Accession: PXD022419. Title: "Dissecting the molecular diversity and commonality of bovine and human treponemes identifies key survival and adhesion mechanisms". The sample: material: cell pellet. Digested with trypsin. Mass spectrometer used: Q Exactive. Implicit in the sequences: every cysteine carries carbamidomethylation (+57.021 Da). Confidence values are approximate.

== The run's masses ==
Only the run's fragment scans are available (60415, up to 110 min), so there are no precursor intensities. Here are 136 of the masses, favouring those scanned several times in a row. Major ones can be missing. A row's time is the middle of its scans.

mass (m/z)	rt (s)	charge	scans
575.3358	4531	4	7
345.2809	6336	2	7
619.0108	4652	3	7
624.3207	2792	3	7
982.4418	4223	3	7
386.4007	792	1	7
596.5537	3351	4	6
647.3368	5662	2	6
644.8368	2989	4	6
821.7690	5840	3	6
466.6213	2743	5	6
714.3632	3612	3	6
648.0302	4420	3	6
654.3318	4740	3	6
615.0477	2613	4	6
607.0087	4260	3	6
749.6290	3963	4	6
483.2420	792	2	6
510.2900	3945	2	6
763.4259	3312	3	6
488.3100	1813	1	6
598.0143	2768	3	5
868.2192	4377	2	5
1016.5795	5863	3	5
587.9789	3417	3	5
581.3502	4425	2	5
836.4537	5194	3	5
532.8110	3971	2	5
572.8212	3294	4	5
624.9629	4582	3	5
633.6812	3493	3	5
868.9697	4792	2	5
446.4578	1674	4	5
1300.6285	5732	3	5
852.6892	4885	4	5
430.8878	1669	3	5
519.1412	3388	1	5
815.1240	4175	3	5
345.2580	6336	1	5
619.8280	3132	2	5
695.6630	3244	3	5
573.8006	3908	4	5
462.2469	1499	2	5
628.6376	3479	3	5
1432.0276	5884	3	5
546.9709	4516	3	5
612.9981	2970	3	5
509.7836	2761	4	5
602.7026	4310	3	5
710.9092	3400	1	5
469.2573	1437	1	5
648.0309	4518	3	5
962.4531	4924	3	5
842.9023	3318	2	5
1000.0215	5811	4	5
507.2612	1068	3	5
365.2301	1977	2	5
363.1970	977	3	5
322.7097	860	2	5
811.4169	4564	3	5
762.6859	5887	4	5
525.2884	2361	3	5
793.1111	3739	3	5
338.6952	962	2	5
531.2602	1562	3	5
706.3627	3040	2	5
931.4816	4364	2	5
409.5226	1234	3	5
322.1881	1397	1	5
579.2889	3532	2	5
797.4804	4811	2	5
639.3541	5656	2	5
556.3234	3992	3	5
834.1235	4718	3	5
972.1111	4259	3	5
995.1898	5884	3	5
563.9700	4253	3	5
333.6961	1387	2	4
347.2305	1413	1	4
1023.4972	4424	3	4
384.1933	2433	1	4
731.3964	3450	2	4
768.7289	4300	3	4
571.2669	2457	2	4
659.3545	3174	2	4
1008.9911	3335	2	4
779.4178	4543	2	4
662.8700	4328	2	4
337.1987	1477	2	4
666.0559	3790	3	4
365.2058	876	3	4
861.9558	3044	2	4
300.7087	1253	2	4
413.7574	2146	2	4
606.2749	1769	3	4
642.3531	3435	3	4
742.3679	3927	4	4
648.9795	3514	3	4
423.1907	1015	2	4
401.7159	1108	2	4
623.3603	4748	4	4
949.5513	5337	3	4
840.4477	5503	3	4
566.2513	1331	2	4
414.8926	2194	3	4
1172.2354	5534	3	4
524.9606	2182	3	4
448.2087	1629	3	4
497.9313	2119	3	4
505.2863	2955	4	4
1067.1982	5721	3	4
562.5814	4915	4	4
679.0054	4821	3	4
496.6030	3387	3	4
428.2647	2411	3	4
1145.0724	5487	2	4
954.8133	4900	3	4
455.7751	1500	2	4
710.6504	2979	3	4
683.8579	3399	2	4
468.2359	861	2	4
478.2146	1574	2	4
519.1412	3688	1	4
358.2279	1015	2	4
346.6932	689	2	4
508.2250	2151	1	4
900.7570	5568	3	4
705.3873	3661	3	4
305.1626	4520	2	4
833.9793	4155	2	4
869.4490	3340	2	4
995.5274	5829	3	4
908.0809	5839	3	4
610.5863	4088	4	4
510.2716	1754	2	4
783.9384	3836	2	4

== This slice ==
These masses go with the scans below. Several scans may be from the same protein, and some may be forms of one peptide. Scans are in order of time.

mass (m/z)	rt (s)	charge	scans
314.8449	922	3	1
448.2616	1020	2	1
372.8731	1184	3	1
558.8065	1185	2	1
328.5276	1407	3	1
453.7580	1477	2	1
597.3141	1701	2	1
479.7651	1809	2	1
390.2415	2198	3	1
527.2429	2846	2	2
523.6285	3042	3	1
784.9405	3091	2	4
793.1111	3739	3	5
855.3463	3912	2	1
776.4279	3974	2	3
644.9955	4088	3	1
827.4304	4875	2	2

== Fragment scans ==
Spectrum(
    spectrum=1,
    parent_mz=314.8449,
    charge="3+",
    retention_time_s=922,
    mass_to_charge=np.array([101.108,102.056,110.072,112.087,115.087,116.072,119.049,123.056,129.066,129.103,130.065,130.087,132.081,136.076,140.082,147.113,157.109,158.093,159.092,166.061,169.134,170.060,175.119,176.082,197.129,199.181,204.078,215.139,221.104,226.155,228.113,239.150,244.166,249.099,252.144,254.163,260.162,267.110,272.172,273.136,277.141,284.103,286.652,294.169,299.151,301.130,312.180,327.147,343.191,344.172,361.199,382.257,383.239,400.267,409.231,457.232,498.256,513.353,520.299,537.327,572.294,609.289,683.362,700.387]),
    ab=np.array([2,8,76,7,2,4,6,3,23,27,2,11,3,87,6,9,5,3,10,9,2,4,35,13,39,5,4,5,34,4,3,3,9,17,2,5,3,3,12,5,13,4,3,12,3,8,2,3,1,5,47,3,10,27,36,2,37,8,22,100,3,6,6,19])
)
Leading candidate: EIYHRPK
Conf.: high, 99%
Interpreted peaks:
101.108  imm(K)
102.056  a1
110.072  imm(H)
112.087  imm(R-17)
129.103  y1-18
130.087  y1-17
136.076  imm(Y)
147.113  y1
215.139  a2
226.155  y2-18
244.166  y2
254.163  int(RP)
273.136  int(YH-28)
294.169  int(HR)
301.130  int(YH)
382.257  y3-18
383.239  y3-17
400.267  y3
457.232  int(YHR)
520.299  y4-17
537.327  y4
683.362  y5-17
700.387  y5

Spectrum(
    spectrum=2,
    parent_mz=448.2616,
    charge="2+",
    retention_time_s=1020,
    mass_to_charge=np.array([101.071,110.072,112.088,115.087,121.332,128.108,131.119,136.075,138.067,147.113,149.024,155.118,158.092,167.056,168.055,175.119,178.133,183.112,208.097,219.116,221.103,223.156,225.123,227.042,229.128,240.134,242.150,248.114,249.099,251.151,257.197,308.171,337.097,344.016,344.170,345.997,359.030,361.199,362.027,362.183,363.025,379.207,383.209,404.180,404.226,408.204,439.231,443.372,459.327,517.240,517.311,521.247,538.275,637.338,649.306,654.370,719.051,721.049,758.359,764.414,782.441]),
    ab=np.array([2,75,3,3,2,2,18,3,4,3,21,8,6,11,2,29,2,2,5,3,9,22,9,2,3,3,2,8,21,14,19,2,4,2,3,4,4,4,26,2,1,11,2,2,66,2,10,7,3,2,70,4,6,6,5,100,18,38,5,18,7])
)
Leading candidate: IQHLGTAR
Conf.: high, 99%
Interpreted peaks:
101.071  imm(Q)
110.072  imm(H)
112.088  imm(R-17)
158.092  y1-17
175.119  y1
223.156  int(HL-28)
225.123  b2-17
229.128  y2-17
242.150  b2
251.151  int(HL)
308.171  int(HLG)
362.183  b3-17
379.207  b3
383.209  y7-17^2+
404.226  y4
517.311  y5
637.338  y6-17
654.370  y6
764.414  y7-18

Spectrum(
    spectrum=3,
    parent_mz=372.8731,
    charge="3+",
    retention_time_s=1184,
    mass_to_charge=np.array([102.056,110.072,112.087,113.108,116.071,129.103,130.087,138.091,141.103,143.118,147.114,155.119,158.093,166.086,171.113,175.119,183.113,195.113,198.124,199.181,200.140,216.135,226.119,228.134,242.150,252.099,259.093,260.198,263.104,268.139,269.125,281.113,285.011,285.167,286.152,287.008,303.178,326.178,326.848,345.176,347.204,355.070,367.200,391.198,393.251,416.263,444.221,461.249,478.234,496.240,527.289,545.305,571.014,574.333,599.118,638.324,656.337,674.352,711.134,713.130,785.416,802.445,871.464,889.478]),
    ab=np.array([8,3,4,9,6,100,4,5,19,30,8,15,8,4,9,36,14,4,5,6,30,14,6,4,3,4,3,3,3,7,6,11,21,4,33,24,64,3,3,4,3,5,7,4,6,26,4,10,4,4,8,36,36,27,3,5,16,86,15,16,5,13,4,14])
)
Leading candidate: NLSKEEIQR
Conf.: high, 99%
Interpreted peaks:
102.056  imm(E)
112.087  imm(R-17)
158.093  y1-17
175.119  y1
198.124  int(SK-18)
200.140  a2
216.135  int(SK)
228.134  b2
242.150  int(IQ)
259.093  int(EE)
285.167  y2-18
286.152  y2-17
303.178  y2
345.176  int(SKE)
367.200  precursor-17^3+
416.263  y3
527.289  y4-18
545.305  y4
656.337  y5-18
674.352  y5
785.416  y6-17
802.445  y6
871.464  y7-18
889.478  y7

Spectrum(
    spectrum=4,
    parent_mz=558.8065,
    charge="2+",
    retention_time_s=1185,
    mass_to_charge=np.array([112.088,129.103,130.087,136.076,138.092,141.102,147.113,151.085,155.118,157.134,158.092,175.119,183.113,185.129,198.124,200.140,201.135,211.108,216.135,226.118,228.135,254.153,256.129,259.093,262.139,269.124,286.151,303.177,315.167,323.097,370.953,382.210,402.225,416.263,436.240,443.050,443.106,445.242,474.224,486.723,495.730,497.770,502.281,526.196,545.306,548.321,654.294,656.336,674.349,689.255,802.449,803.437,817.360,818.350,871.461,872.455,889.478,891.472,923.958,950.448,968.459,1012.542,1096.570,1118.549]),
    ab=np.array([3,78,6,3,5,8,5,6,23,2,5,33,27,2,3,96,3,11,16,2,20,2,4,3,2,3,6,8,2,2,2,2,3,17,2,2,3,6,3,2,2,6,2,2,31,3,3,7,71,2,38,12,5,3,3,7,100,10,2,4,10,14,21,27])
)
Same neutral mass as scan 3, at another charge and at about the same time. Recurring here: scan 3's b2, y1, y2, y3, y4, y5, y6 and y7.
Leading candidate: NLSKEEIQR
Conf.: high, 99%
Interpreted peaks:
112.088  imm(R-17)
158.092  y1-17
175.119  y1
198.124  int(SK-18)
200.140  a2
211.108  b2-17
216.135  int(SK)
228.135  b2
259.093  int(EE)
286.151  y2-17
303.177  y2
315.167  b3
416.263  y3
436.240  y7-18^2+
445.242  y7^2+
474.224  int(SKEE)
545.306  y4
656.336  y5-18
674.349  y5
802.449  y6
871.461  y7-18
872.455  y7-17
889.478  y7

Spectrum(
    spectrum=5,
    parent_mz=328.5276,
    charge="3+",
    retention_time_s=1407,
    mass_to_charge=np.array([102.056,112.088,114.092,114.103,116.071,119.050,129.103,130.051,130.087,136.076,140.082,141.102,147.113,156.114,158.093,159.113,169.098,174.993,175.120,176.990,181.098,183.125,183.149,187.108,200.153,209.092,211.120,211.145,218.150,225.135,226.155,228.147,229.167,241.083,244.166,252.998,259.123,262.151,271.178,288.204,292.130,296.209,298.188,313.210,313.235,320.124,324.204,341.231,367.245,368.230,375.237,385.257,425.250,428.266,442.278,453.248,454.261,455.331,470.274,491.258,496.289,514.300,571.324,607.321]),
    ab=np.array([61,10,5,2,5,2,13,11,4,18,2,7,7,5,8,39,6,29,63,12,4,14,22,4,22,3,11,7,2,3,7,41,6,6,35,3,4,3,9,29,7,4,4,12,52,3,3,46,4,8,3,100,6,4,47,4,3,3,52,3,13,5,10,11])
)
Leading candidate: RALEEPIR
Conf.: high, 99%
Interpreted peaks:
102.056  imm(E)
112.088  imm(R-17)
158.093  y1-17
175.120  y1
183.149  int(PI-28)
200.153  a2
211.120  b2-17
211.145  int(PI)
228.147  b2
271.178  y2-17
288.204  y2
313.235  a3
324.204  b3-17
341.231  b3
367.245  y3-18
368.230  y3-17
385.257  y3
442.278  a4
453.248  b4-17
470.274  b4
496.289  y4-18
514.300  y4

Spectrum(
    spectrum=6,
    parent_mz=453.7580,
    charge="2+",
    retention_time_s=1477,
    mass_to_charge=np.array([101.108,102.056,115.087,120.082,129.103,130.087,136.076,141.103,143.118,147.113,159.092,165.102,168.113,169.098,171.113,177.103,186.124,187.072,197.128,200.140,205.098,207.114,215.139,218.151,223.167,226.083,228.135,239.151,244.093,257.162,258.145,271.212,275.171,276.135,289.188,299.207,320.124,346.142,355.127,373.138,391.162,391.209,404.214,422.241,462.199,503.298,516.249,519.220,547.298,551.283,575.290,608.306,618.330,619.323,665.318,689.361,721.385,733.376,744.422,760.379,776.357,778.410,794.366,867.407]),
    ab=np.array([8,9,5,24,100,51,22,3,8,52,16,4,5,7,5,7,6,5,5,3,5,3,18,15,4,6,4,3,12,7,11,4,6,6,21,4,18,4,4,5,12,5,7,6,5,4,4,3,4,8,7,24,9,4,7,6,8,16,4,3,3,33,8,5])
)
Leading candidate: KGIGFDAAK
Conf.: high, 99%
Interpreted peaks:
101.108  a1
120.082  imm(F)
129.103  y1-18
130.087  y1-17
143.118  int(GI-28)
147.113  y1
168.113  b2-18
169.098  b2-17
171.113  int(GI)
177.103  int(GF-28)
186.124  b2
187.072  int(DA)
200.140  y2-18
205.098  int(GF)
218.151  y2
228.135  int(GIG)
271.212  a3
289.188  y3
299.207  b3
320.124  int(GFD)
391.162  int(GFDA)
404.214  y4
503.298  b5
551.283  y5
608.306  y6
618.330  b6
689.361  b7
721.385  y7
778.410  y8

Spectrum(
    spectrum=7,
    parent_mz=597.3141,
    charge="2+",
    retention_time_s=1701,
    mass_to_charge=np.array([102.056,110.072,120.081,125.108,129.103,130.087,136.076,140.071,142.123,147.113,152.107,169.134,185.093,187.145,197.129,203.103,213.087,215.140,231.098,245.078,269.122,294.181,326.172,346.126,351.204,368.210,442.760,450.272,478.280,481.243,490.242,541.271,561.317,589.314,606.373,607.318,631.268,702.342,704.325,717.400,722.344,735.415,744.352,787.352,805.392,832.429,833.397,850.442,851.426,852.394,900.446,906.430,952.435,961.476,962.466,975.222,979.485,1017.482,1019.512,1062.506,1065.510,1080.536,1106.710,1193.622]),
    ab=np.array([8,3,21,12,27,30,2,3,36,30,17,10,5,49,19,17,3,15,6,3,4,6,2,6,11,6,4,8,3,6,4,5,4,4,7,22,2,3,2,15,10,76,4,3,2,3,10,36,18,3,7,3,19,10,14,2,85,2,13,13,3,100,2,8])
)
Leading candidate: LTEDERVGFK
Conf.: high, 99%
Interpreted peaks:
102.056  imm(E)
120.081  imm(F)
129.103  y1-18
130.087  y1-17
147.113  y1
187.145  a2
197.129  b2-18
203.103  int(TE-28)
213.087  int(TE-18)
215.140  b2
231.098  int(TE)
245.078  int(ED)
294.181  y2
326.172  b3-18
346.126  int(TED)
351.204  y3
368.210  y6^2+
450.272  y4
481.243  y8-18^2+
490.242  y8^2+
606.373  y5
717.400  y6-18
735.415  y6
744.352  b6
832.429  y7-18
850.442  y7
900.446  b8
961.476  y8-18
962.466  y8-17
979.485  y8
1080.536  y9
1193.622  precursor

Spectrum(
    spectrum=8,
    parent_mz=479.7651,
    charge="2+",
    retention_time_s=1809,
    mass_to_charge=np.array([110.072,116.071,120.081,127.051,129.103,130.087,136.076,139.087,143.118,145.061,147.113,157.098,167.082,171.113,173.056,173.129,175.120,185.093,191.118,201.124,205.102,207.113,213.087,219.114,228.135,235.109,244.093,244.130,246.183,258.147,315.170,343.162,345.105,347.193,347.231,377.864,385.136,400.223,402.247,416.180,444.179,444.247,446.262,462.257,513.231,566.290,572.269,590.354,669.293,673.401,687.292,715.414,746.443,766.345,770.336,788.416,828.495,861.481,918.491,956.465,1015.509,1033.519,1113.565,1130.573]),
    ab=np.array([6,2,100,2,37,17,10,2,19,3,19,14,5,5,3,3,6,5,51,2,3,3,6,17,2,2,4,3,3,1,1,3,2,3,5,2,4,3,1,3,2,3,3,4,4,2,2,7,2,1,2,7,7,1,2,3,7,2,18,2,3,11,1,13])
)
Leading candidate: GLDGAVVAEK
Conf.: fairly high, 90%
Interpreted peaks:
129.103  y1-18
130.087  y1-17
143.118  a2
147.113  y1
171.113  b2
258.147  a3
315.170  a4
343.162  b4
347.193  y3
446.262  y4
788.416  y8

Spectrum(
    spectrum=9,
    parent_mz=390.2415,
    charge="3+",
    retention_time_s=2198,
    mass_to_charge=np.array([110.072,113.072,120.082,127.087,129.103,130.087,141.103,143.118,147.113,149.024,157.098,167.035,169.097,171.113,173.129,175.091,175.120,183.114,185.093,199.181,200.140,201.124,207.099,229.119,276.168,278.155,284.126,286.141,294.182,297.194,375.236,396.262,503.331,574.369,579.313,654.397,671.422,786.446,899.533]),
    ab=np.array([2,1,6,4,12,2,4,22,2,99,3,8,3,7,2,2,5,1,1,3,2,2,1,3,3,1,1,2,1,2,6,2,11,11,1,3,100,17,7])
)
Leading candidate: VGIIDPAKVTR
Conf.: high, 99%
Interpreted peaks:
129.103  a2
141.103  int(PA-28)
143.118  int(GI-28)
157.098  b2
169.097  int(PA)
171.113  int(GI)
173.129  int(VT-28)
175.120  y1
183.114  int(VT-18)
200.140  int(AK)
201.124  int(VT)
229.119  int(ID)
276.168  y2
284.126  int(DPA)
297.194  int(PAK)
375.236  y3
396.262  int(PAKV)
503.331  y4
574.369  y5
654.397  y6-17
671.422  y6
786.446  y7
899.533  y8

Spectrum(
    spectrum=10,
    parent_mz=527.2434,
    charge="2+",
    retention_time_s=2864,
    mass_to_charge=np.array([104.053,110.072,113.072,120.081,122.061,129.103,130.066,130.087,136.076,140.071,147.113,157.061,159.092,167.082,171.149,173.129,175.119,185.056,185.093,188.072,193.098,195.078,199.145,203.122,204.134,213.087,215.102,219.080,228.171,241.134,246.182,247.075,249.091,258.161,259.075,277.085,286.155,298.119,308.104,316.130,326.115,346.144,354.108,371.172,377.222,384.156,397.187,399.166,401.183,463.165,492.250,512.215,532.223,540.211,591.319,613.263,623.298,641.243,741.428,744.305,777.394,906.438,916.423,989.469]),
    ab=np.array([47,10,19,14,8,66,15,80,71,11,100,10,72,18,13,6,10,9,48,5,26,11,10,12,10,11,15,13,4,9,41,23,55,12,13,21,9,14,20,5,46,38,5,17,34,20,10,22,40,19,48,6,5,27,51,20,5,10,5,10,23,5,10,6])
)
Leading candidate: M(+15.99)EWVDMVK
Conf.: high, 99%
Interpreted peaks:
104.053  imm(M)
129.103  y1-18
130.087  y1-17
147.113  y1
159.092  imm(W)
213.087  b2-64
215.102  int(VD)
219.080  int(DM-28)
228.171  y2-18
246.182  y2
247.075  int(DM)
249.091  a2
258.161  int(WV-28)
259.075  b2-18
277.085  b2
286.155  int(WV)
298.119  int(EW-18)
316.130  int(EW)
346.144  int(VDM)
377.222  y3
399.166  b3-64
401.183  int(WVD)
463.165  b3
492.250  y4
532.223  int(WVDM)
591.319  y5
613.263  b5-64
744.305  b6-64
777.394  y6
906.438  y7

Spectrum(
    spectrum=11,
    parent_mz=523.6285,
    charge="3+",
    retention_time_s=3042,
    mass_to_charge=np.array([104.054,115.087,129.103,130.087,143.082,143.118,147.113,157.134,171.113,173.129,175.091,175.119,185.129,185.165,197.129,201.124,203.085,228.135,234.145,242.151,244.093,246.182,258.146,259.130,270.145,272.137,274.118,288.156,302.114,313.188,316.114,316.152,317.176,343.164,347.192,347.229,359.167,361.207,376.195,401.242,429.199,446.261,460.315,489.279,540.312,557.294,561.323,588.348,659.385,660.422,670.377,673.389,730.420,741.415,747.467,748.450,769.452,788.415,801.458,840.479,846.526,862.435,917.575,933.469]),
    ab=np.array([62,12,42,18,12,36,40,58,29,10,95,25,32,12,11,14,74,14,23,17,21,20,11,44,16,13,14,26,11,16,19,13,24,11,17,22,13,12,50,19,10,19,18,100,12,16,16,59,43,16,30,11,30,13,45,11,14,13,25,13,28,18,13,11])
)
Against scan 8, this peptide measures about 610.35 Da heavier. Recurring here: scan 8's y1, y3, y4 and y8.
Leading candidate: QIAINAGLDGAVVAEK
Conf.: fairly high, 90%
Interpreted peaks:
129.103  y1-18
130.087  y1-17
147.113  y1
242.151  b2
258.146  y2-18
259.130  y2-17
313.188  b3
347.192  y3
446.261  y4
540.312  b5
673.389  y7
788.415  y8
Another precursor seems to contribute: IKDEALVAAAVLSNR (3+, m/z 523.97): y1 175.119, y3 376.195, y4 489.279, b5 557.294, y5 588.348, y6 659.385, b6 670.377, y7 730.420, y8 801.458, b8 840.479

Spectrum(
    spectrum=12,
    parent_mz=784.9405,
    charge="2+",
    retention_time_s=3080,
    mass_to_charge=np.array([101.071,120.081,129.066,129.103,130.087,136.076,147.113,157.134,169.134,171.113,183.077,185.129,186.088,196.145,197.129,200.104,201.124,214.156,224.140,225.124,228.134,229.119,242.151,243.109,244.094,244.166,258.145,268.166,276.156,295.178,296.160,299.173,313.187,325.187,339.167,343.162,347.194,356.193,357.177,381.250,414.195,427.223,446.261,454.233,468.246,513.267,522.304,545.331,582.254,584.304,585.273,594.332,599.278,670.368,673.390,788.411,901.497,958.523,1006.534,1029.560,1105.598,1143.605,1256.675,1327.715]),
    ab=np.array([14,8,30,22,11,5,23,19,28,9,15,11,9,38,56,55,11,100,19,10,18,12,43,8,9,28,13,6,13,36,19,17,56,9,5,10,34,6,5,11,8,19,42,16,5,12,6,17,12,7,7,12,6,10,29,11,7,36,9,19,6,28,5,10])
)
The same neutral mass as scan 11, at another charge. Shared peaks include scan 11's b2, b3, y1, y3, y4, y7 and y8.
Leading candidate: QIAINAGLDGAVVAEK
Conf.: high, 99%
Interpreted peaks:
101.071  a1
129.066  int(AG)
129.103  y1-18
130.087  y1-17
147.113  y1
157.134  int(IA-28)
171.113  int(GL)
185.129  int(IA)
186.088  int(NA)
201.124  int(LD-28)
214.156  a2
224.140  b2-18
225.124  b2-17
228.134  int(IN)
229.119  int(LD)
242.151  b2
243.109  int(NAG)
244.094  int(DGA)
258.145  y2-18
276.156  y2
295.178  b3-18
296.160  b3-17
299.173  int(AIN)
313.187  b3
343.162  int(GLDG)
347.194  y3
356.193  int(INAG)
357.177  int(AGLD)
446.261  y4
522.304  b5-18
545.331  y5
594.332  b6-17
673.390  y7
788.411  y8
901.497  y9
958.523  y10
1006.534  b11-18
1029.560  y11
1105.598  b12-18
1143.605  y12
1256.675  y13
1327.715  y14

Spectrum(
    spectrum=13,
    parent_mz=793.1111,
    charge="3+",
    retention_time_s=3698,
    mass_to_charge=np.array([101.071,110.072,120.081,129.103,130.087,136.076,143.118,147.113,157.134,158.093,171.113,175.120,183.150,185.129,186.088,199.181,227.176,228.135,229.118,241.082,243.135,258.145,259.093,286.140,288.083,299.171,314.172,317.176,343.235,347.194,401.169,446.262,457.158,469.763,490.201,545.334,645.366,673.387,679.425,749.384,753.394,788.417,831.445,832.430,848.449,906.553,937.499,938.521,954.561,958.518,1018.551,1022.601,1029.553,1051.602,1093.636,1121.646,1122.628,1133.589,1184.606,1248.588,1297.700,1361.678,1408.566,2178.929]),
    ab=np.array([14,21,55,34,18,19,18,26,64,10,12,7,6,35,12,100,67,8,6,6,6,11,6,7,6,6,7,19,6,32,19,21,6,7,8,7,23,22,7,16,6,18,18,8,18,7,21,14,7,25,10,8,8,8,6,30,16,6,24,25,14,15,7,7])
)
Against scan 12, this peptide measures about 808.45 Da heavier. Recurring here: that scan's y1, y3, y4, y5, y7, y8, y10 and y11. Moved by the same mass: scan 12's b3 to 1121.646 (b10 here).
Leading candidate: ALEEPIRQIAINAGLDGAVVAEK
Conf.: high, 99%
Interpreted peaks:
101.071  imm(Q)
129.103  y1-18
130.087  y1-17
147.113  y1
157.134  a2
185.129  b2
228.135  int(GAV)
258.145  y2-18
286.140  int(GLD)
299.171  int(AIN)
314.172  b3
347.194  y3
446.262  y4
545.334  y5
673.387  y7
679.425  int(PIRQIA)
788.417  y8
937.499  b8
958.518  y10
1029.553  y11
1051.602  b21^2+
1093.636  a10
1121.646  b10

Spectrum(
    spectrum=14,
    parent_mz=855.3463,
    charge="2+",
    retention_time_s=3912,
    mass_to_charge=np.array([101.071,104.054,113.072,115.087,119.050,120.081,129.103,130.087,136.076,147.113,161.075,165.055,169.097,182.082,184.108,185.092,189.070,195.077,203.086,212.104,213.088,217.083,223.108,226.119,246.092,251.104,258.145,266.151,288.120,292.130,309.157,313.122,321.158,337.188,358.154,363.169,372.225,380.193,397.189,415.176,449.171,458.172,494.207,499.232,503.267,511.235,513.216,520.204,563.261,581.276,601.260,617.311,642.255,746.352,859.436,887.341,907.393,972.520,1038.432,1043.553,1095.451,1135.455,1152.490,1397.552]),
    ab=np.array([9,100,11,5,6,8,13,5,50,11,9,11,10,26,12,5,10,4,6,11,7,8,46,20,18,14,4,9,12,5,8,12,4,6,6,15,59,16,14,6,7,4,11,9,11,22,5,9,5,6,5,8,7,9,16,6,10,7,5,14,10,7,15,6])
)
Leading candidate: NPPAMPSPDMGGMGGMY
Conf.: high, 99%
Interpreted peaks:
104.054  imm(M)
136.076  imm(Y)
161.075  int(MG-28)
169.097  int(PA)
182.082  y1
184.108  a2
185.092  int(PS)
189.070  int(MG)
195.077  b2-17
203.086  int(AM)
212.104  b2
213.088  int(PD)
246.092  int(MGG)
266.151  int(PPA)
292.130  b3-17
309.157  b3
313.122  y2
363.169  b4-17
380.193  b4
397.189  int(PPAM)
458.172  int(PDMGG)
494.207  b5-17
511.235  b5
581.276  int(PPAMPS)
907.393  b9
1038.432  b10
1095.451  b11
1135.455  b12-17
1152.490  b12
1397.552  b15

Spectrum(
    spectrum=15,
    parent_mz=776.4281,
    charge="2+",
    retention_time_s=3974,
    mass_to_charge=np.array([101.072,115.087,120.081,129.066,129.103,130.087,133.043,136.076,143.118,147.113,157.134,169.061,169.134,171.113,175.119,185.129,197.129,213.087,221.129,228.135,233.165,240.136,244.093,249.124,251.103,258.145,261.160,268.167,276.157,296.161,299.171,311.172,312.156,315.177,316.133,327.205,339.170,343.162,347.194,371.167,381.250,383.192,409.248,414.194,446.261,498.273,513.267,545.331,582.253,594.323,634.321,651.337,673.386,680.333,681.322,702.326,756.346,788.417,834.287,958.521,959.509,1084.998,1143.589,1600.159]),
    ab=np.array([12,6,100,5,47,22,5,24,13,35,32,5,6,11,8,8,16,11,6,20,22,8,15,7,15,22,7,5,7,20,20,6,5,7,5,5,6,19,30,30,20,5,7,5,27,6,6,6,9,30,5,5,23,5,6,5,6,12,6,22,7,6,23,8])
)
Compared with scan 11, the neutral mass is about 17.02 Da lighter. The peaks in common include scan 11's y1, y3, y4, y7 and y8. Shifted by that mass: that scan's b3 to 296.161.
Leading candidate: (-17.03)-QIAINAGLDGAVVAEK
Conf.: high, 99%
Interpreted peaks:
101.072  imm(Q)
129.103  y1-18
130.087  y1-17
147.113  y1
197.129  a2
228.135  int(GAV)
244.093  int(DGA)
258.145  y2-18
268.167  a3
276.157  y2
296.161  b3
299.171  int(AIN)
327.205  int(GAVV)
343.162  int(GLDG)
347.194  y3
381.250  a4
409.248  b4
446.261  y4
545.331  y5
594.323  b6
634.321  b7-17
651.337  b7
673.386  y7
788.417  y8
958.521  y10
1143.589  y12

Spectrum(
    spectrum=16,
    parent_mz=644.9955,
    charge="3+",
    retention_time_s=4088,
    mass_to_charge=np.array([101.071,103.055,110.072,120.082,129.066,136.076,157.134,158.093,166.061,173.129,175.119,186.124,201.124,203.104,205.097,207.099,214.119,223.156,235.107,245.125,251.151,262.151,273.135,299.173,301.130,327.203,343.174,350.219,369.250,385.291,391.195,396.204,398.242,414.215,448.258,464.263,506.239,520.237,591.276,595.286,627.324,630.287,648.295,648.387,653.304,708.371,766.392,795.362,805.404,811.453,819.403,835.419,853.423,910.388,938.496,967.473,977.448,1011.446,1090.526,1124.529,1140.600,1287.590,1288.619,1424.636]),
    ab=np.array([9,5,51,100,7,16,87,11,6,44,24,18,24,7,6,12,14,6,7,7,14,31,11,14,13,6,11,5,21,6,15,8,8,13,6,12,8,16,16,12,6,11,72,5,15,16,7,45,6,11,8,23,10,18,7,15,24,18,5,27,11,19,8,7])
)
Leading candidate: RADYFLSLMQIEQYR
Conf.: high, 99%
Interpreted peaks:
101.071  imm(Q)
120.082  imm(F)
136.076  imm(Y)
158.093  y1-17
175.119  y1
343.174  b3
506.239  b4
595.286  y4
653.304  b5
708.371  y5
766.392  b6
819.403  y6-17
835.419  b7-18
853.423  b7
967.473  y7
Another precursor seems to contribute: AINVLHYLTDFGAEESR (3+, m/z 645.66): y2 262.151, b3 299.173, y3 391.195, b4 398.242, y4 520.237, y5 591.276, y6 648.295, b6 648.387, y7 795.362, b7 811.453, y8 910.388, y9 1011.446, y10 1124.529, y11 1287.590

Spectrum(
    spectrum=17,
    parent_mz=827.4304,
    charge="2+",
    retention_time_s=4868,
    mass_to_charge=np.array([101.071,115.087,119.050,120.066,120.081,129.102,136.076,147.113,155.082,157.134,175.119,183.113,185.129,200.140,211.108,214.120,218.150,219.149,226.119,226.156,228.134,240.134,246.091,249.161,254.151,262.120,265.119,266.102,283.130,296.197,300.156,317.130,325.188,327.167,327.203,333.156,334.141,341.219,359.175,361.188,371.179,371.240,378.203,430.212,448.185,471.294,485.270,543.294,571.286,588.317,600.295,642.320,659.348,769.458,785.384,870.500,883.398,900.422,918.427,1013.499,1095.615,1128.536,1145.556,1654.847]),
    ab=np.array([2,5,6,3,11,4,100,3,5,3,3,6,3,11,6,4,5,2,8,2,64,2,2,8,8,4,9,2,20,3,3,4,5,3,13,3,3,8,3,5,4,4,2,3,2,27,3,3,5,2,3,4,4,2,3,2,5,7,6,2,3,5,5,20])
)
Leading candidate: INVFNADGSINLLYT
Conf.: high, 99%
Interpreted peaks:
120.066  y1
120.081  imm(F)
136.076  imm(Y)
200.140  a2
211.108  b2-17
214.120  int(NV)
228.134  b2
262.120  int(FN)
265.119  y2-18
283.130  y2
327.203  b3
333.156  int(FNA)
341.219  int(INL)
361.188  int(NVF)
378.203  y3-18
448.185  int(FNAD)
571.286  b5-17
588.317  b5
642.320  b6-17
659.348  b6
900.422  b9-18
918.427  b9
1013.499  b10-18
1128.536  b11-17
1145.556  b11
Another precursor seems to contribute: INMALFEGLVAIDPQTGGAIPGVAK (3+, m/z 828.12): y1 147.113, y2 218.150, b3 359.175, b4 430.212, y5 471.294, b5 543.294, y9 769.458, y10 870.500, y12 1095.615

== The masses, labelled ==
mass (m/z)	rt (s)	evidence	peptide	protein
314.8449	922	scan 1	EIYHRPK	ABC transporter ATP-binding protein (A0AAE6M7N5)
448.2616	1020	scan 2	IQHLGTAR	ABC transporter ATP-binding protein (A0AAE6M7N5)
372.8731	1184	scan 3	NLSKEEIQR	ABC transporter ATP-binding protein (A0AAE6M7N5)
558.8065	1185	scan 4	NLSKEEIQR	ABC transporter ATP-binding protein (A0AAE6M7N5)
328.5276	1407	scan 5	RALEEPIR	groL
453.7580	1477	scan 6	KGIGFDAAK	groL
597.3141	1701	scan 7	LTEDERVGFK	groL
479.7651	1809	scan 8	GLDGAVVAEK	groL
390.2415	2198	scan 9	VGIIDPAKVTR	groL
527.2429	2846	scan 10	M(+15.99)EWVDMVK	groL
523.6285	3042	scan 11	QIAINAGLDGAVVAEK	groL
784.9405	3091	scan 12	QIAINAGLDGAVVAEK	groL
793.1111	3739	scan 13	ALEEPIRQIAINAGLDGAVVAEK	groL
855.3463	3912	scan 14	NPPAMPSPDMGGMGGMY	groL
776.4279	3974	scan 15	(-17.03)-QIAINAGLDGAVVAEK	groL
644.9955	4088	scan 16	RADYFLSLMQIEQYR	ABC transporter ATP-binding protein (A0AAE6M7N5)
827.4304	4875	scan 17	INVFNADGSINLLYT	ABC transporter ATP-binding protein (A0AAE6M7N5)

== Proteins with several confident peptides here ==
- Scans 1, 2, 3, 4, 16 and 17: 5 peptides of ABC transporter ATP-binding protein (FUT82_08715, A0AAE6M7N5, Treponema phagedenis). These scans cover residues 104-127, 212-226 and 334-348 of its 348 residues.
- Scans 5, 6, 7, 8, 9, 10, 11, 12, 13, 14 and 15: 9 peptides of Chaperonin GroEL (groL, A0A0B7GQ81, Treponema phagedenis). These scans cover residues 433-442, 446-469, 474-501 and 528-544 of its 544 residues.